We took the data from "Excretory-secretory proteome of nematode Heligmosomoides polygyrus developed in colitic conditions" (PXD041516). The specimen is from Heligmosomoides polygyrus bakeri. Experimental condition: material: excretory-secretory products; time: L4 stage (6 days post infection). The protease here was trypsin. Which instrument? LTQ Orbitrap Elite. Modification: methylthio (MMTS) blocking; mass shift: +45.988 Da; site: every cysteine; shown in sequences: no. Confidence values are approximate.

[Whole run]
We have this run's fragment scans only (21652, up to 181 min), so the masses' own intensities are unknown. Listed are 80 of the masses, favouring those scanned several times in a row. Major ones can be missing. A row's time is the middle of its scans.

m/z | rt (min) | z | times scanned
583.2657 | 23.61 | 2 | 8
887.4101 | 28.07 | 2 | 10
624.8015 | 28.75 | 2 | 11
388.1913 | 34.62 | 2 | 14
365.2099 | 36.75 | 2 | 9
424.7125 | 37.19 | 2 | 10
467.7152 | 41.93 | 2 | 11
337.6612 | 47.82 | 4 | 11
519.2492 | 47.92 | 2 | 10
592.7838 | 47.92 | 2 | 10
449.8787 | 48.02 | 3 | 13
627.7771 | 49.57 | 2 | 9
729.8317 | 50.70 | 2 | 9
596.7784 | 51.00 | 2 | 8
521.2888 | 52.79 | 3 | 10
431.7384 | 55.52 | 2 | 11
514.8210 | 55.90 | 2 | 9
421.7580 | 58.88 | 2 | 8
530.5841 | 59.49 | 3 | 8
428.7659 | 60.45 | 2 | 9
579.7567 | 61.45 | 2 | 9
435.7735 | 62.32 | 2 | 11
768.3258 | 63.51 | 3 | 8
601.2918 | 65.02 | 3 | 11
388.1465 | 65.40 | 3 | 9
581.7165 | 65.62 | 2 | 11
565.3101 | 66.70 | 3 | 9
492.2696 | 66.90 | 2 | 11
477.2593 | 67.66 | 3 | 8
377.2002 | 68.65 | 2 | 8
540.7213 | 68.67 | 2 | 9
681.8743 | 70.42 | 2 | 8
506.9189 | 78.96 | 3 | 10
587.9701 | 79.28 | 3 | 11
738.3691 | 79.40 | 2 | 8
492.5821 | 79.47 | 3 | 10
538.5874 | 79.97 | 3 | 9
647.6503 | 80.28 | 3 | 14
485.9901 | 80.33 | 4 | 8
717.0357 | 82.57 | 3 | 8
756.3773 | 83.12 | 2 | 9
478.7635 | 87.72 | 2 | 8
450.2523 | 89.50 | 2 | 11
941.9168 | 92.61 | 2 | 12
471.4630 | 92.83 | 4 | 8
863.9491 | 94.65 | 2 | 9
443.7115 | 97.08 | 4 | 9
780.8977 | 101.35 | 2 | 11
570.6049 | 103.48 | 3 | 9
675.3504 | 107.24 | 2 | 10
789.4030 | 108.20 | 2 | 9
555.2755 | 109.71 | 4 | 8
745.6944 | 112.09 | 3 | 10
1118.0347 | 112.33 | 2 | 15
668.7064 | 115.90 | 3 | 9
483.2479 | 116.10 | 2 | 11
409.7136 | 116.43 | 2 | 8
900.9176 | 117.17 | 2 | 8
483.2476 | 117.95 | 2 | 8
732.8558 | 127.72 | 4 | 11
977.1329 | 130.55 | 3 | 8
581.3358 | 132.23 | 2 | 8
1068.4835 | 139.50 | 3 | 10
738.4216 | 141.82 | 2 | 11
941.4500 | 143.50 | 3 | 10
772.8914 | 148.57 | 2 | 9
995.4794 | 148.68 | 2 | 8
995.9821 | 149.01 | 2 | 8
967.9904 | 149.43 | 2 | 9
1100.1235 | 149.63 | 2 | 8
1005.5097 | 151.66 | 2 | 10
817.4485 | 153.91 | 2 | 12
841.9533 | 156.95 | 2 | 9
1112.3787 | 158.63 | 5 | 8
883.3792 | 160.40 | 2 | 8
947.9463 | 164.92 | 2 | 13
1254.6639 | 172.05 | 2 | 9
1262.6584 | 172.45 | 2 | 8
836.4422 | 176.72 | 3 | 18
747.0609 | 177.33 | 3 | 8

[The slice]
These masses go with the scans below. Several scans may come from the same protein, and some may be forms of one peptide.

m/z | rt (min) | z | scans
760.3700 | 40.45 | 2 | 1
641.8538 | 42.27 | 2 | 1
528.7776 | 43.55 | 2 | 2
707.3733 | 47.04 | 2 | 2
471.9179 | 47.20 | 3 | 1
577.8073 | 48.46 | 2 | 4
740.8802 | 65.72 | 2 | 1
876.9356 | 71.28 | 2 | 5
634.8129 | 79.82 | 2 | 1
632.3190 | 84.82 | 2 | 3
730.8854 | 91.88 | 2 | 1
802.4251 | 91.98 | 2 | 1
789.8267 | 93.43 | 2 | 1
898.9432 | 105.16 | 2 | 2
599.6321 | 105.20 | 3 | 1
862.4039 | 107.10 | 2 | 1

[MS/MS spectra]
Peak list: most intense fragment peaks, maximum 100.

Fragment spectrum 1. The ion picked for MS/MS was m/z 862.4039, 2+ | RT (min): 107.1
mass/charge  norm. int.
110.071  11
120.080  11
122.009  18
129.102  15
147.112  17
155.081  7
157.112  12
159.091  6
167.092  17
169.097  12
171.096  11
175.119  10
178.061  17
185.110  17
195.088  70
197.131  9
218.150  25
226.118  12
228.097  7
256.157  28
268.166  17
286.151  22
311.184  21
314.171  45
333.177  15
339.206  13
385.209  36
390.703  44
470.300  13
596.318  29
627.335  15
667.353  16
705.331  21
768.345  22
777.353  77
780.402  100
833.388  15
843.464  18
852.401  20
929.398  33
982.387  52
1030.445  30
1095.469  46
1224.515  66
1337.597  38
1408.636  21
Ions assigned: 1224.515 y9, 982.387 y7, 1095.469 y8, 314.171 b3, 1337.597 y10, 385.209 b4, 286.151 y2-H2O, 705.331 y5, 1408.636 y11, 852.401 precursor-H2O²⁺, 833.388 y6, 627.335 b6, 110.071 imm. H, 175.119 y1
Best hit: VDVALEICQYHTER at M+2, probability 99%

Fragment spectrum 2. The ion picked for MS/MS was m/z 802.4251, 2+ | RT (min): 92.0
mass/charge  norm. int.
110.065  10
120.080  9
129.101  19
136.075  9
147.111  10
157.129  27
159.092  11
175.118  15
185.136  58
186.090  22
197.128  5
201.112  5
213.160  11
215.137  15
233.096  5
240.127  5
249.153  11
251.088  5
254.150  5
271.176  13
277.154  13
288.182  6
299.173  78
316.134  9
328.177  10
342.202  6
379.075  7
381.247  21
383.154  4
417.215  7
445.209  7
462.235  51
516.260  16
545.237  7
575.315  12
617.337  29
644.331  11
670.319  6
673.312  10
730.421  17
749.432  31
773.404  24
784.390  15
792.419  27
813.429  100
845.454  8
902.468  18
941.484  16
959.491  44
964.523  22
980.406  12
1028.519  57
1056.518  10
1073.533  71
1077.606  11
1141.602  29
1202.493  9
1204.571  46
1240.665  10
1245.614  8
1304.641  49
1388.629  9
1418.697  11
Ions assigned: 1073.533 y11, 1204.571 y12, 959.491 y10, 617.337 y6, 381.247 b4-H2O, 902.468 y9, 730.421 y7, 941.484 y10-H2O, 175.118 y1, 271.176 y2-NH3, 1418.697 y14, 1056.518 y11-NH3, 845.454 y8
Best hit: AILTMNGGDLGGNTIR at M+1, probability 90%

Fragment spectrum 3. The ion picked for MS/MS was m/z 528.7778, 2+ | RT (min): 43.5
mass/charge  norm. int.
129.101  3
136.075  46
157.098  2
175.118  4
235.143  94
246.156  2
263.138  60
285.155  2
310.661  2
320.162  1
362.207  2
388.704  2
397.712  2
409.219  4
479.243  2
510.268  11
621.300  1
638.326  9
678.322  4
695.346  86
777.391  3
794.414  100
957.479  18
Ions assigned: 794.414 y7, 235.143 a2, 695.346 y6, 263.138 b2, 136.075 imm. Y, 957.479 y8, 510.268 y4, 638.326 y5, 678.322 y6-NH3, 409.219 y3, 175.118 y1, 777.391 y7-NH3, 129.101 internal VG-CO, 362.207 b3, 246.156 y2, 397.712 y7²⁺, 285.155 internal VGQ, 310.661 y5-H2O²⁺, 479.243 y8²⁺, 157.098 internal VG, 388.704 y7-H2O²⁺, 621.300 y5-NH3, 320.162 internal YVG
Best hit: VYVGQTYAR, probability 99%

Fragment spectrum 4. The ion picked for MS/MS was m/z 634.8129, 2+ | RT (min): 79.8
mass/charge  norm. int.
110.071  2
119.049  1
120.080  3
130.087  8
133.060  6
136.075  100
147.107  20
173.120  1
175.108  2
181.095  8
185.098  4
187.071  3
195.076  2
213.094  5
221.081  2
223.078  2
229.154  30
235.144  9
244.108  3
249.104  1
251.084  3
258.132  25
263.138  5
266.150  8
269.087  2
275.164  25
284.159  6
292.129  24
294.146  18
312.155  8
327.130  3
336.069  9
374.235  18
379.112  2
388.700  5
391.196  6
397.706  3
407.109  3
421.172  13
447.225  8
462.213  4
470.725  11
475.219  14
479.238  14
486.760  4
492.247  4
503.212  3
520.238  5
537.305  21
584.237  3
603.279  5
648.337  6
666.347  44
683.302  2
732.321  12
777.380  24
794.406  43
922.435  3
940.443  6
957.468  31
Ions assigned: 136.075 imm. Y, 666.347 y5, 794.406 y6, 957.468 y7, 292.129 internal YQ, 777.380 y6-NH3, 537.305 y4, 294.146 b3-H2O, 475.219 b4, 479.238 y7²⁺, 421.172 internal YQE, 732.321 b6, 470.725 y7-NH3²⁺, 235.144 internal VY-CO, 447.225 a4, 312.155 b3, 130.087 y1-NH3, 391.196 internal VYQ, 284.159 a3, 940.443 y7-NH3, 648.337 y5-H2O, 603.279 b5, 388.700 y6-H2O²⁺, 520.238 internal VYQE, 263.138 internal VY, 492.247 internal TVYQ, 584.237 internal YQEY, 397.706 y6²⁺, 195.076 b2-H2O
Best hit: [Gln->pyro-Glu]-QTVYQEYVQK, probability 99%

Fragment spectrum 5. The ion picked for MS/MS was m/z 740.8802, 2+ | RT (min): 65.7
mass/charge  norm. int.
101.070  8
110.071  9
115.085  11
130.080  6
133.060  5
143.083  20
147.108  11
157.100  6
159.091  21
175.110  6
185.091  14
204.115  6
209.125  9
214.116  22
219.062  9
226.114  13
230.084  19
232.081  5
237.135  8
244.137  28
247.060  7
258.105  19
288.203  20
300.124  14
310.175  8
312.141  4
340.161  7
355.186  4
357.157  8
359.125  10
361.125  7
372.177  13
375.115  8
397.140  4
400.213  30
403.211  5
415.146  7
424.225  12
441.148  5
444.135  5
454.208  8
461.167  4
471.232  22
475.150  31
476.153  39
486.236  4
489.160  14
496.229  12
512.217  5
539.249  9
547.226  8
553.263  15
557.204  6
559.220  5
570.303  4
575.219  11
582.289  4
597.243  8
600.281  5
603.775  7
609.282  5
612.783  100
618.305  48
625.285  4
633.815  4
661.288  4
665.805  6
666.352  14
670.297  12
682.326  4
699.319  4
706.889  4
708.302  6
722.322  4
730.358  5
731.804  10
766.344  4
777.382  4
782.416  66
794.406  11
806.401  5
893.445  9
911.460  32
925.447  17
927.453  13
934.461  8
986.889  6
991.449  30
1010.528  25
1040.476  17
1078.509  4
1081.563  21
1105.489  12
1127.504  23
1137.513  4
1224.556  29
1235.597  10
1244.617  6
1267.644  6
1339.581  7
Ions assigned: 782.416 y7, 911.460 y8, 1010.528 y9, 214.116 b2, 471.232 b4, 1081.563 y10, 159.091 imm. W, 893.445 y8-H2O, 454.208 b4-NH3, 101.070 imm. Q, 1267.644 y11, 682.326 b6-NH3, 570.303 b5
Best hit: VNWAVEPGQQQPK, probability 85%

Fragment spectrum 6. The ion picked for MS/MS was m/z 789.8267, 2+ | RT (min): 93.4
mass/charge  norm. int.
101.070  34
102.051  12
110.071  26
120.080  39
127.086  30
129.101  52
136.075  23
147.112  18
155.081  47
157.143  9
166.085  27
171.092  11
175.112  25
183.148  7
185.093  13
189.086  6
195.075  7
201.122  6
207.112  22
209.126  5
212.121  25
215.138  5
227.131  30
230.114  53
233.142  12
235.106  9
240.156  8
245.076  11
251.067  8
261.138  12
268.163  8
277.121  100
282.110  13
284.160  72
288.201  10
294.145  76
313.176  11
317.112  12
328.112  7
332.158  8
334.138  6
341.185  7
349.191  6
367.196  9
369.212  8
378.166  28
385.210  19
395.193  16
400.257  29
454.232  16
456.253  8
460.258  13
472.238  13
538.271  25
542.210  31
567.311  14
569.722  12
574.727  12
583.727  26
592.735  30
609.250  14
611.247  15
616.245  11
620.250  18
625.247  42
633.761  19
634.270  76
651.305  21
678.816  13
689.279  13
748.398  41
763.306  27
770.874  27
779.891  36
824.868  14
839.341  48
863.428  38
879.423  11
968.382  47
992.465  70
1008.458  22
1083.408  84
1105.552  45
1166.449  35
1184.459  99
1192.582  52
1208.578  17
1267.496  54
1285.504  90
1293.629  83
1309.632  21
Ions assigned: 277.121 y2-NH3, 1184.459 b10, 1285.504 b11, 1083.408 b9, 294.145 y2, 1267.496 b11-H2O, 839.341 b7, 968.382 b8, 120.080 imm. F, 1166.449 b10-H2O, 101.070 imm. Q, 542.210 b9²⁺, 592.735 b10²⁺, 378.166 y3-NH3, 166.085 y1, 583.727 b10-H2O²⁺, 395.193 y3, 609.250 b5, 460.258 b4, 332.158 internal PSF, 209.126 b2-NH3
Best hit: KPSFCTEEDTTQF, probability 99%

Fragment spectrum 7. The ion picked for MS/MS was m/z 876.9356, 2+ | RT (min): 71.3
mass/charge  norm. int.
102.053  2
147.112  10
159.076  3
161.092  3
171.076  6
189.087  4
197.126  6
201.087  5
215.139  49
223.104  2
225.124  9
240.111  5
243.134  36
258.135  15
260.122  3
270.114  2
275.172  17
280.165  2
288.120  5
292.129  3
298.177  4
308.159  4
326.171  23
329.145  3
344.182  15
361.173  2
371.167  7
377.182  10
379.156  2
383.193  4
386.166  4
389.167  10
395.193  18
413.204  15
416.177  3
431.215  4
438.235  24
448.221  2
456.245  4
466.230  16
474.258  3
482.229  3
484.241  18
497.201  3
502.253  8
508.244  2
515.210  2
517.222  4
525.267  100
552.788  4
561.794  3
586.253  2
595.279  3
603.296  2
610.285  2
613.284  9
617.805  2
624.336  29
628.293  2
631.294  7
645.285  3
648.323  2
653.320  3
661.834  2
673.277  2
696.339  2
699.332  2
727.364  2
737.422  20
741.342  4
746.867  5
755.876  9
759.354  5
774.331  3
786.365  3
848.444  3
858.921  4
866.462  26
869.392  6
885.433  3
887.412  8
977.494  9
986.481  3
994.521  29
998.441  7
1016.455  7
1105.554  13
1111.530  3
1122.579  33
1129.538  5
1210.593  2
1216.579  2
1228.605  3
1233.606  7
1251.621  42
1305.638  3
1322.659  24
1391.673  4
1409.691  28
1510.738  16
Ions assigned: 525.267 y4, 215.139 a2, 1251.621 y10, 243.134 b2, 1122.579 y9, 994.521 y8, 624.336 y5, 1409.691 y12, 866.462 y7, 1322.659 y11, 438.235 y3, 326.171 b3-H2O, 737.422 y6, 484.241 b5-H2O, 275.172 y2, 1510.738 y13, 344.182 b3, 413.204 b4-H2O, 1105.554 y9-NH3, 389.167 internal TSAE, 147.112 y1, 225.124 b2-H2O, 977.494 y8-NH3, 613.284 b6-H2O, 755.876 y13²⁺, 502.253 b5, 887.412 b8, 631.294 b6, 1233.606 y10-H2O, 998.441 b9-H2O, 1016.455 b9, 171.076 internal TS-H2O, 288.120 internal SAE, 201.087 internal AE, 746.867 y13-H2O²⁺, 759.354 b7, 1129.538 b10, 386.166 internal EQQ, 189.087 internal TS, 431.215 b4, 1391.673 y12-H2O, 741.342 b7-H2O, 552.788 y9-H2O²⁺, 260.122 internal TSA, 474.258 a5, 561.794 y9²⁺, 292.129 internal YQ, 161.092 internal TS-CO, 159.076 internal SA, 1305.638 y11-NH3, 1111.530 b10-H2O, 329.145 internal AEQ, 848.444 y7-H2O, 416.177 internal SAEQ, 1228.605 b11, 653.320 y11-NH3²⁺, 1210.593 b11-H2O, 696.339 y12-H2O²⁺, 515.210 internal EQQE, 508.244 y4-NH3, 661.834 y11²⁺, 617.805 y10-NH3²⁺, 603.296 a6
Best hit: ELTSAEQQELVSYQK, probability 99%

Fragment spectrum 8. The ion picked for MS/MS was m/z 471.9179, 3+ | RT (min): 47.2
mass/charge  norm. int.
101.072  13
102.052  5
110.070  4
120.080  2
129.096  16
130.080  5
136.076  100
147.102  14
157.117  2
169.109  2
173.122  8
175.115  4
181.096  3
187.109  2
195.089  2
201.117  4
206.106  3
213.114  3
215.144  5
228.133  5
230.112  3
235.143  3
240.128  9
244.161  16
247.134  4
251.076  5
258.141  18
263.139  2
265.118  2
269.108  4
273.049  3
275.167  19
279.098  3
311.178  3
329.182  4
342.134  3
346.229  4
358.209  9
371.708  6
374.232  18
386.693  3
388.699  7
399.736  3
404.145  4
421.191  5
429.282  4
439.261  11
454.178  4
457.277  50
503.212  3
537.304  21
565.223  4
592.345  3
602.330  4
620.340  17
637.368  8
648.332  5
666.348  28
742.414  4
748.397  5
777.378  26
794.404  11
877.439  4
Relative to scan 4, this peptide measures about 145.12 Da heavier. The peaks in common include that scan's y4, y5 and y6. Moved by the same mass: that scan's b3 to 457.277 (b4 here), b4 to 620.340 (b5 here), b5 to 748.397 (b6 here), b6 to 877.439 (b7 here).
Ions assigned: 136.076 imm. Y, 457.277 b4, 666.348 y5, 777.378 y6-NH3, 537.304 y4, 275.167 y2, 258.141 y2-NH3, 620.340 b5, 101.072 imm. Q, 439.261 b4-H2O, 794.404 y6, 358.209 b3, 388.699 y6-H2O²⁺, 748.397 b6, 648.332 y5-H2O, 228.133 internal VQ, 329.182 internal QTV, 602.330 b5-H2O, 877.439 b7, 429.282 a4, 235.143 internal VY-CO, 592.345 a5, 230.112 internal QT, 120.080 b2-H2O²⁺, 263.139 internal VY
Best hit: KQTVYQEYVQK, probability 99%

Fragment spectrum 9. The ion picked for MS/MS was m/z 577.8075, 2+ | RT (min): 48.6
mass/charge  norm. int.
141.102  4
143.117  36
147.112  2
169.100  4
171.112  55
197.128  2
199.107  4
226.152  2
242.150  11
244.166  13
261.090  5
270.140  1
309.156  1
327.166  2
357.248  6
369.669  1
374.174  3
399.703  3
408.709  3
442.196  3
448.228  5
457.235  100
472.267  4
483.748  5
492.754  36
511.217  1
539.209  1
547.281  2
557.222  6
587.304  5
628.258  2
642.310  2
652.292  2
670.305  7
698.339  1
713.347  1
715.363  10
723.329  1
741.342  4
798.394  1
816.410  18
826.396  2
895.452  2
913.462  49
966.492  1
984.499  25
Ions assigned: 457.235 y8²⁺, 171.112 b2, 913.462 y8, 492.754 y9²⁺, 143.117 a2, 984.499 y9, 816.410 y7, 244.166 y2, 242.150 b3, 715.363 y6, 670.305 internal PTQDDL, 557.222 internal PTQDD, 357.248 y3, 483.748 y9-H2O²⁺, 448.228 y8-H2O²⁺, 587.304 y5, 199.107 internal PT, 399.703 y7-H2O²⁺, 408.709 y7²⁺, 442.196 internal PTQD, 895.452 y8-H2O, 327.166 internal PTQ, 147.112 y1, 966.492 y9-H2O, 798.394 y7-H2O, 698.339 y6-NH3, 309.156 internal PTQ-H2O
Best hit: AVAPTQDDLPK, probability 99%

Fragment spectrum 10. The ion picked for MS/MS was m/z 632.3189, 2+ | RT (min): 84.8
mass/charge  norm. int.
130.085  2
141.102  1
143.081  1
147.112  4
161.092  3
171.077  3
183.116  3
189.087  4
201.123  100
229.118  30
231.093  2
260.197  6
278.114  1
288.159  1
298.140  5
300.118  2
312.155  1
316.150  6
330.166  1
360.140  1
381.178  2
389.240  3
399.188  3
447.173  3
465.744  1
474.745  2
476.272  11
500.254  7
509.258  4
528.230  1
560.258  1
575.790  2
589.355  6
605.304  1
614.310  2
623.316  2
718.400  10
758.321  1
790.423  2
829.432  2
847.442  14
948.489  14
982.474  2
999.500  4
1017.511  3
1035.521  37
Ions assigned: 201.123 a2, 1035.521 y9, 229.118 b2, 948.489 y8, 847.442 y7, 476.272 y4, 718.400 y6, 589.355 y5, 260.197 y2, 316.150 b3, 298.140 b3-H2O, 147.112 y1, 189.087 internal ST, 509.258 y9-H2O²⁺, 399.188 b4-H2O, 161.092 internal ST-CO, 389.240 y3, 171.077 internal ST-H2O, 447.173 internal STEE, 1017.511 y9-H2O, 623.316 precursor-H2O²⁺, 829.432 y7-H2O, 474.745 y8²⁺, 130.085 y1-NH3, 360.140 internal TEE, 330.166 internal EIS, 465.744 y8-H2O²⁺, 312.155 internal EIS-H2O, 528.230 b5-H2O
Best hit: DLSTEEISELK, probability 99%

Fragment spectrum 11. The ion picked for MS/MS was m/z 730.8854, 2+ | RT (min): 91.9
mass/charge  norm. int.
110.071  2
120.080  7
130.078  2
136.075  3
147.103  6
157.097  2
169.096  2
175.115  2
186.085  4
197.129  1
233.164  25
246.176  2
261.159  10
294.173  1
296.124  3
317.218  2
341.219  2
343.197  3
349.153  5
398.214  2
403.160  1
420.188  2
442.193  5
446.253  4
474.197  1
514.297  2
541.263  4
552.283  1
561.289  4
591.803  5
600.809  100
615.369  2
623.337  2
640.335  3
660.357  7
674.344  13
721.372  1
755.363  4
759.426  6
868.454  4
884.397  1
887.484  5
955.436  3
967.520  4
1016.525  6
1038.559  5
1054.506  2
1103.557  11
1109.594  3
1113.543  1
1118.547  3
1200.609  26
Ions assigned: 600.809 y11²⁺, 1200.609 y11, 233.164 a2, 674.344 y12²⁺, 1103.557 y10, 261.159 b2, 120.080 imm. F, 660.357 y6, 1016.525 y9, 759.426 y7, 887.484 y8, 442.193 internal PSEQ, 591.803 y11-H2O²⁺, 541.263 internal PSEQV, 561.289 y5, 640.335 internal PSEQVV, 317.218 y3, 552.283 y10²⁺
Best hit: IFPSEQVVDEAVK, probability 99%

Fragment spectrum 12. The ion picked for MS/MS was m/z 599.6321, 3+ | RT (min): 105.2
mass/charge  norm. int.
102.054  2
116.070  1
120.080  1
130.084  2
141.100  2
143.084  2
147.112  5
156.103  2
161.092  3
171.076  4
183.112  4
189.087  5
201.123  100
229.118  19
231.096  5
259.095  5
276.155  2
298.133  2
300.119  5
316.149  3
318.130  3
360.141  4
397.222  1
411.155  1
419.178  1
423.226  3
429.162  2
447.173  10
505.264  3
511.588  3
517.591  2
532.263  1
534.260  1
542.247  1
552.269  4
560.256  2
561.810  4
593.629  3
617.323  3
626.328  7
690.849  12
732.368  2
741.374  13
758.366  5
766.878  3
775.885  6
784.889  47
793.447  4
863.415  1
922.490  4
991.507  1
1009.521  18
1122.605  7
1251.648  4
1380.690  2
Compared with scan 10, this peptide measures about 533.25 Da heavier. Recurring here: that scan's b2, b3 and y1. Moved by the same mass: scan 10's y2 to 793.447 (y6 here), y3 to 922.490 (y7 here), y4 to 1009.521 (y8 here), y5 to 1122.605 (y9 here), y6 to 1251.648 (y10 here).
Ions assigned: 201.123 a2, 784.889 y13²⁺, 229.118 b2, 1009.521 y8, 741.374 y12²⁺, 690.849 y11²⁺, 447.173 internal STEE, 1122.605 y9, 626.328 y10²⁺, 775.885 y13-H2O²⁺, 300.119 internal STE-H2O, 259.095 internal EE, 189.087 internal ST, 147.112 y1, 231.096 internal TE, 1251.648 y10, 561.810 y9²⁺, 793.447 y6, 922.490 y7, 360.141 internal TEE, 552.269 y4, 171.076 internal ST-H2O, 505.264 y8²⁺, 161.092 internal ST-CO, 593.629 precursor-H2O³⁺, 423.226 y3, 318.130 internal STE, 316.149 b3, 617.323 y10-H2O²⁺, 276.155 y2, 1380.690 y11, 130.084 y1-NH3, 102.054 imm. E, 732.368 y12-H2O²⁺, 397.222 y6²⁺, 120.080 imm. F, 991.507 y8-H2O, 534.260 y4-H2O
Best hit: DLSTEEISELKEFEK, probability 99%

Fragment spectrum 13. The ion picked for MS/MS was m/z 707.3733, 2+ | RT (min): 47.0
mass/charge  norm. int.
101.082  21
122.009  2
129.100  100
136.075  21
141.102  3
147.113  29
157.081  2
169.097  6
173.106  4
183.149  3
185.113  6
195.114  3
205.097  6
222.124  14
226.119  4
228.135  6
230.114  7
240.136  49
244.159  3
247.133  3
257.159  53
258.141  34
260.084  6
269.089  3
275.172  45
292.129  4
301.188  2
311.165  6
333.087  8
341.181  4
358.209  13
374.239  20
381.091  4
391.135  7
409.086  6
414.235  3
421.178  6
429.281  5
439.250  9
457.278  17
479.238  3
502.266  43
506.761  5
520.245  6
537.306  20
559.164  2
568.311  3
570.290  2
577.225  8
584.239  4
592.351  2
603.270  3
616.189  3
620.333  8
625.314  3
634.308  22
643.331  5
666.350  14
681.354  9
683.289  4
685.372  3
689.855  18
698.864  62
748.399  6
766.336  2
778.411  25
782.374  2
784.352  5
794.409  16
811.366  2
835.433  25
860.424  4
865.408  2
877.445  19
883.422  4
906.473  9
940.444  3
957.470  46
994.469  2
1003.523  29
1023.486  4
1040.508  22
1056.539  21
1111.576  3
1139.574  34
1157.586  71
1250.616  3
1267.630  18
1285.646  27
The same neutral mass as scan 8, in a different charge state and at about the same time. Shared peaks include that scan's b3, b4, b6, b7, y2, y4, y5 and y6.
Ions assigned: 1157.586 y9, 698.864 precursor-NH3²⁺, 257.159 b2, 240.136 b2-NH3, 957.470 y7, 275.172 y2, 1139.574 b9, 147.113 y1, 1285.646 y10, 1040.508 b8, 136.075 imm. Y, 1056.539 y8, 374.239 y3, 537.306 y4, 877.445 b7, 1267.630 b10, 457.278 b4, 794.409 y6, 666.350 y5, 358.209 b3, 230.114 internal QT, 520.245 internal VYQE, 748.399 b6, 228.135 internal VQ, 429.281 a4, 643.331 y10²⁺, 292.129 internal YQ, 1023.486 b8-NH3, 341.181 b3-NH3, 860.424 b7-NH3, 584.239 internal YQEY, 625.314 b10-H2O²⁺, 1111.576 a9, 1250.616 b10-NH3, 479.238 y7²⁺, 940.444 y7-NH3, 570.290 b9²⁺
Best hit: KQTVYQEYVQK, probability 99%

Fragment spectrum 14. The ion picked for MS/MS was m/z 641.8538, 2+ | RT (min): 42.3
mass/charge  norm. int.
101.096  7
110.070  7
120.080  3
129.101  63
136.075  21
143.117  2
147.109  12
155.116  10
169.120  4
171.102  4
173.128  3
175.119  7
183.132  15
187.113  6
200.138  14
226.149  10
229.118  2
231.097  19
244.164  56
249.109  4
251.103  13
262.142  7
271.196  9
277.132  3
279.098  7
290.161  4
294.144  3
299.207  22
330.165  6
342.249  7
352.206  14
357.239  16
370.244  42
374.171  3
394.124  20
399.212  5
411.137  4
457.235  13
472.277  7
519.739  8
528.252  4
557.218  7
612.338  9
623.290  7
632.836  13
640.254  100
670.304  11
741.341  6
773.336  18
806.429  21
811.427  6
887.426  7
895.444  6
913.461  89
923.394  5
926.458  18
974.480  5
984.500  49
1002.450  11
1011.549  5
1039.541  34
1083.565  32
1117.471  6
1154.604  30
Against scan 9, the neutral mass is about 128.09 Da heavier. Recurring here: scan 9's y2, y8, y8²⁺ and y9. Moved by the same mass: that scan's b2 to 299.207 (b3 here), b3 to 370.244 (b4 here).
Ions assigned: 913.461 y8, 129.101 y1-H2O, 244.164 y2, 984.500 y9, 370.244 b4, 1039.541 b10, 1083.565 y10, 1154.604 y11, 299.207 b3, 926.458 b9, 200.138 b2, 457.235 y8²⁺, 670.304 internal PTQDDL, 472.277 y4, 557.218 internal PTQDD, 342.249 a4, 895.444 y8-H2O, 811.427 b8, 1011.549 a10, 229.118 internal DL
Best hit: KAVAPTQDDLPK, probability 99%

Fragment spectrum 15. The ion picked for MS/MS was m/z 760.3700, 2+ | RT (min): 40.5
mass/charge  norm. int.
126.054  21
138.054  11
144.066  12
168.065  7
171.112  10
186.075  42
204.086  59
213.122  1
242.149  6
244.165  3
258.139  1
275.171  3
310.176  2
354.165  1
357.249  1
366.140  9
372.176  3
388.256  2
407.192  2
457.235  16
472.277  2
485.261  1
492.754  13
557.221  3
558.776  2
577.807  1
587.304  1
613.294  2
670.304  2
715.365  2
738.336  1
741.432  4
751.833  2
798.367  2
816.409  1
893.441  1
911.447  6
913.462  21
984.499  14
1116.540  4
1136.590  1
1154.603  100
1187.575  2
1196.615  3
Ions assigned: 1154.603 Y0, 204.086 oxonium HexNAc, 186.075 oxonium HexNAc-H2O, 913.462 y8, 457.235 y8²⁺, 984.499 y9, 492.754 y9²⁺, 144.066 oxonium HexNAc fragment, 138.054 oxonium HexNAc fragment, 171.112 b2, 366.140 oxonium HexHexNAc, 168.065 oxonium HexNAc-2H2O, 911.447 b9, 242.149 b3, 557.221 internal PTQDD, 244.165 y2, 670.304 internal PTQDDL, 798.367 b8, 715.365 y6, 472.277 y4, 577.807 Y0²⁺, 357.249 y3, 587.304 y5, 816.409 y7, 893.441 b9-H2O
Best hit: AVAPT[Glycan:O-HexNAc1Hex1]QDDLPK, probability 90%

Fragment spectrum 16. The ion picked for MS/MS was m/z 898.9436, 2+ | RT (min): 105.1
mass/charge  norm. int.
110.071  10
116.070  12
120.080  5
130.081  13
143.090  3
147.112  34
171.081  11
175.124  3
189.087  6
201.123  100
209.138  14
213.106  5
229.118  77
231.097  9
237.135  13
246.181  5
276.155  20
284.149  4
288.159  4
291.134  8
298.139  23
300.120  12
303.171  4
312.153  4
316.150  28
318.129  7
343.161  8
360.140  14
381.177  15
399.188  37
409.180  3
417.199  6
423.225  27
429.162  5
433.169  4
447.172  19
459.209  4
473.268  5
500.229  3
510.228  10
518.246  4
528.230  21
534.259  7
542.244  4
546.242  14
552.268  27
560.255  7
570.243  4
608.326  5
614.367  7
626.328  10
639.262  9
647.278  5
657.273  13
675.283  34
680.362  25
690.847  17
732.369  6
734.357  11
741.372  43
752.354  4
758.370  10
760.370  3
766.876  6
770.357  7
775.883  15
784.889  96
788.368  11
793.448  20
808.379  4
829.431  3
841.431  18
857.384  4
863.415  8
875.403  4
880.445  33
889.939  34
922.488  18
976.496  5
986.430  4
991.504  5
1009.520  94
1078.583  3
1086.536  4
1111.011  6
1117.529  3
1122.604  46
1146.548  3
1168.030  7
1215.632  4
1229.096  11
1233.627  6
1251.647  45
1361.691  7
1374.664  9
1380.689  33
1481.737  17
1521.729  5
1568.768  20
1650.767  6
Same neutral mass as scan 12, at another charge and at about the same time. Shared peaks include scan 12's y8, y9, y10, y10²⁺, y11, y11²⁺, y12²⁺ and y13²⁺.
Ions assigned: 201.123 a2, 784.889 y13²⁺, 1009.520 y8, 229.118 b2, 1122.604 y9, 1251.647 y10, 741.372 y12²⁺, 399.188 b4-H2O, 675.283 b6, 147.112 y1, 889.939 precursor-H2O²⁺, 1380.689 y11, 316.150 b3, 552.268 y4, 423.225 y3, 680.362 y5, 298.139 b3-H2O, 528.230 b5-H2O, 276.155 y2, 793.448 y6, 1568.768 y13, 447.172 internal STEE, 922.488 y7, 841.431 y14²⁺, 1481.737 y12, 690.847 y11²⁺, 775.883 y13-H2O²⁺, 546.242 b5, 360.140 internal TEE, 657.273 b6-H2O, 300.120 internal STE-H2O, 788.368 b7, 626.328 y10²⁺, 231.097 internal TE, 1374.664 b12, 318.129 internal STE, 770.357 b7-H2O, 534.259 y4-H2O, 417.199 b4, 732.369 y12-H2O²⁺, 189.087 internal ST, 1650.767 b14, 1233.627 y10-H2O, 991.504 y8-H2O, 1521.729 b13, 120.080 imm. F, 875.403 b8, 986.430 b9-H2O, 288.159 a3, 459.209 internal EEIS, 518.246 a5, 857.384 b8-H2O, 760.370 a7, 1117.529 b10
Best hit: DLSTEEISELKEFEK, probability 99%

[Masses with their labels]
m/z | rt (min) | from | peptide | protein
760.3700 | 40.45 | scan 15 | AVAPT[Glycan:O-HexNAc1Hex1]QDDLPK | Aspartyl protease inhibitor (A0A183FL91)
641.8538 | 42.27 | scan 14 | KAVAPTQDDLPK | Aspartyl protease inhibitor (A0A183FL91)
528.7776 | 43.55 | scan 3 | VYVGQTYAR | Aspartyl protease inhibitor (A0A183FL91)
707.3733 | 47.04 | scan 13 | KQTVYQEYVQK | Aspartyl protease inhibitor (A0A183FL91)
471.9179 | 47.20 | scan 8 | KQTVYQEYVQK | Aspartyl protease inhibitor (A0A183FL91)
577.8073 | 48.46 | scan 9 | AVAPTQDDLPK | Aspartyl protease inhibitor (A0A183FL91)
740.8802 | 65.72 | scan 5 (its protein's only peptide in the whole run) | VNWAVEPGQQQPK | Nucleolysin TIA-1/TIAR (A0A3P7YNB5) (rests on one peptide)
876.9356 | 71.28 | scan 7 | ELTSAEQQELVSYQK | Aspartyl protease inhibitor (A0A183FL91)
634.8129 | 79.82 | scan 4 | [Gln->pyro-Glu]-QTVYQEYVQK | Aspartyl protease inhibitor (A0A183FL91)
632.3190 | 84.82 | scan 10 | DLSTEEISELK | Aspartyl protease inhibitor (A0A183FL91)
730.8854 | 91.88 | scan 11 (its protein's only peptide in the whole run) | IFPSEQVVDEAVK | Probable enoyl-CoA hydratase, mitochondrial (A0A183F5L4) (rests on one peptide)
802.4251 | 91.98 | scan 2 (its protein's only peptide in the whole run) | AILTMNGGDLGGNTIR at M+1 | Nucleolysin TIA-1/TIAR (A0A3P7YNB5) (rests on one peptide)
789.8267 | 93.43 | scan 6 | KPSFCTEEDTTQF | Aspartyl protease inhibitor (A0A183FL91)
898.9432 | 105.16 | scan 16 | DLSTEEISELKEFEK | Aspartyl protease inhibitor (A0A183FL91)
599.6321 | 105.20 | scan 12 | DLSTEEISELKEFEK | Aspartyl protease inhibitor (A0A183FL91)
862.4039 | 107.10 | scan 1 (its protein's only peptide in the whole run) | VDVALEICQYHTER at M+2 | Apple domain-containing protein (A0A3P8DE39) (rests on one peptide)

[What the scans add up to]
- Scans 2 and 5: 2 peptides of Nucleolysin TIA-1/TIAR (HPBE_LOCUS5912, A0A3P7YNB5). These scans cover residues 13-25 and 186-201 of its 304 residues.
- Scans 3, 4, 6, 7, 8, 9, 10, 12, 13, 14, 15 and 16: 9 peptides of Aspartyl protease inhibitor (HPBE_LOCUS8003, A0A183FL91). These scans cover residues 55-69, 99-110, 114-126 and 138-172 of its 225 residues.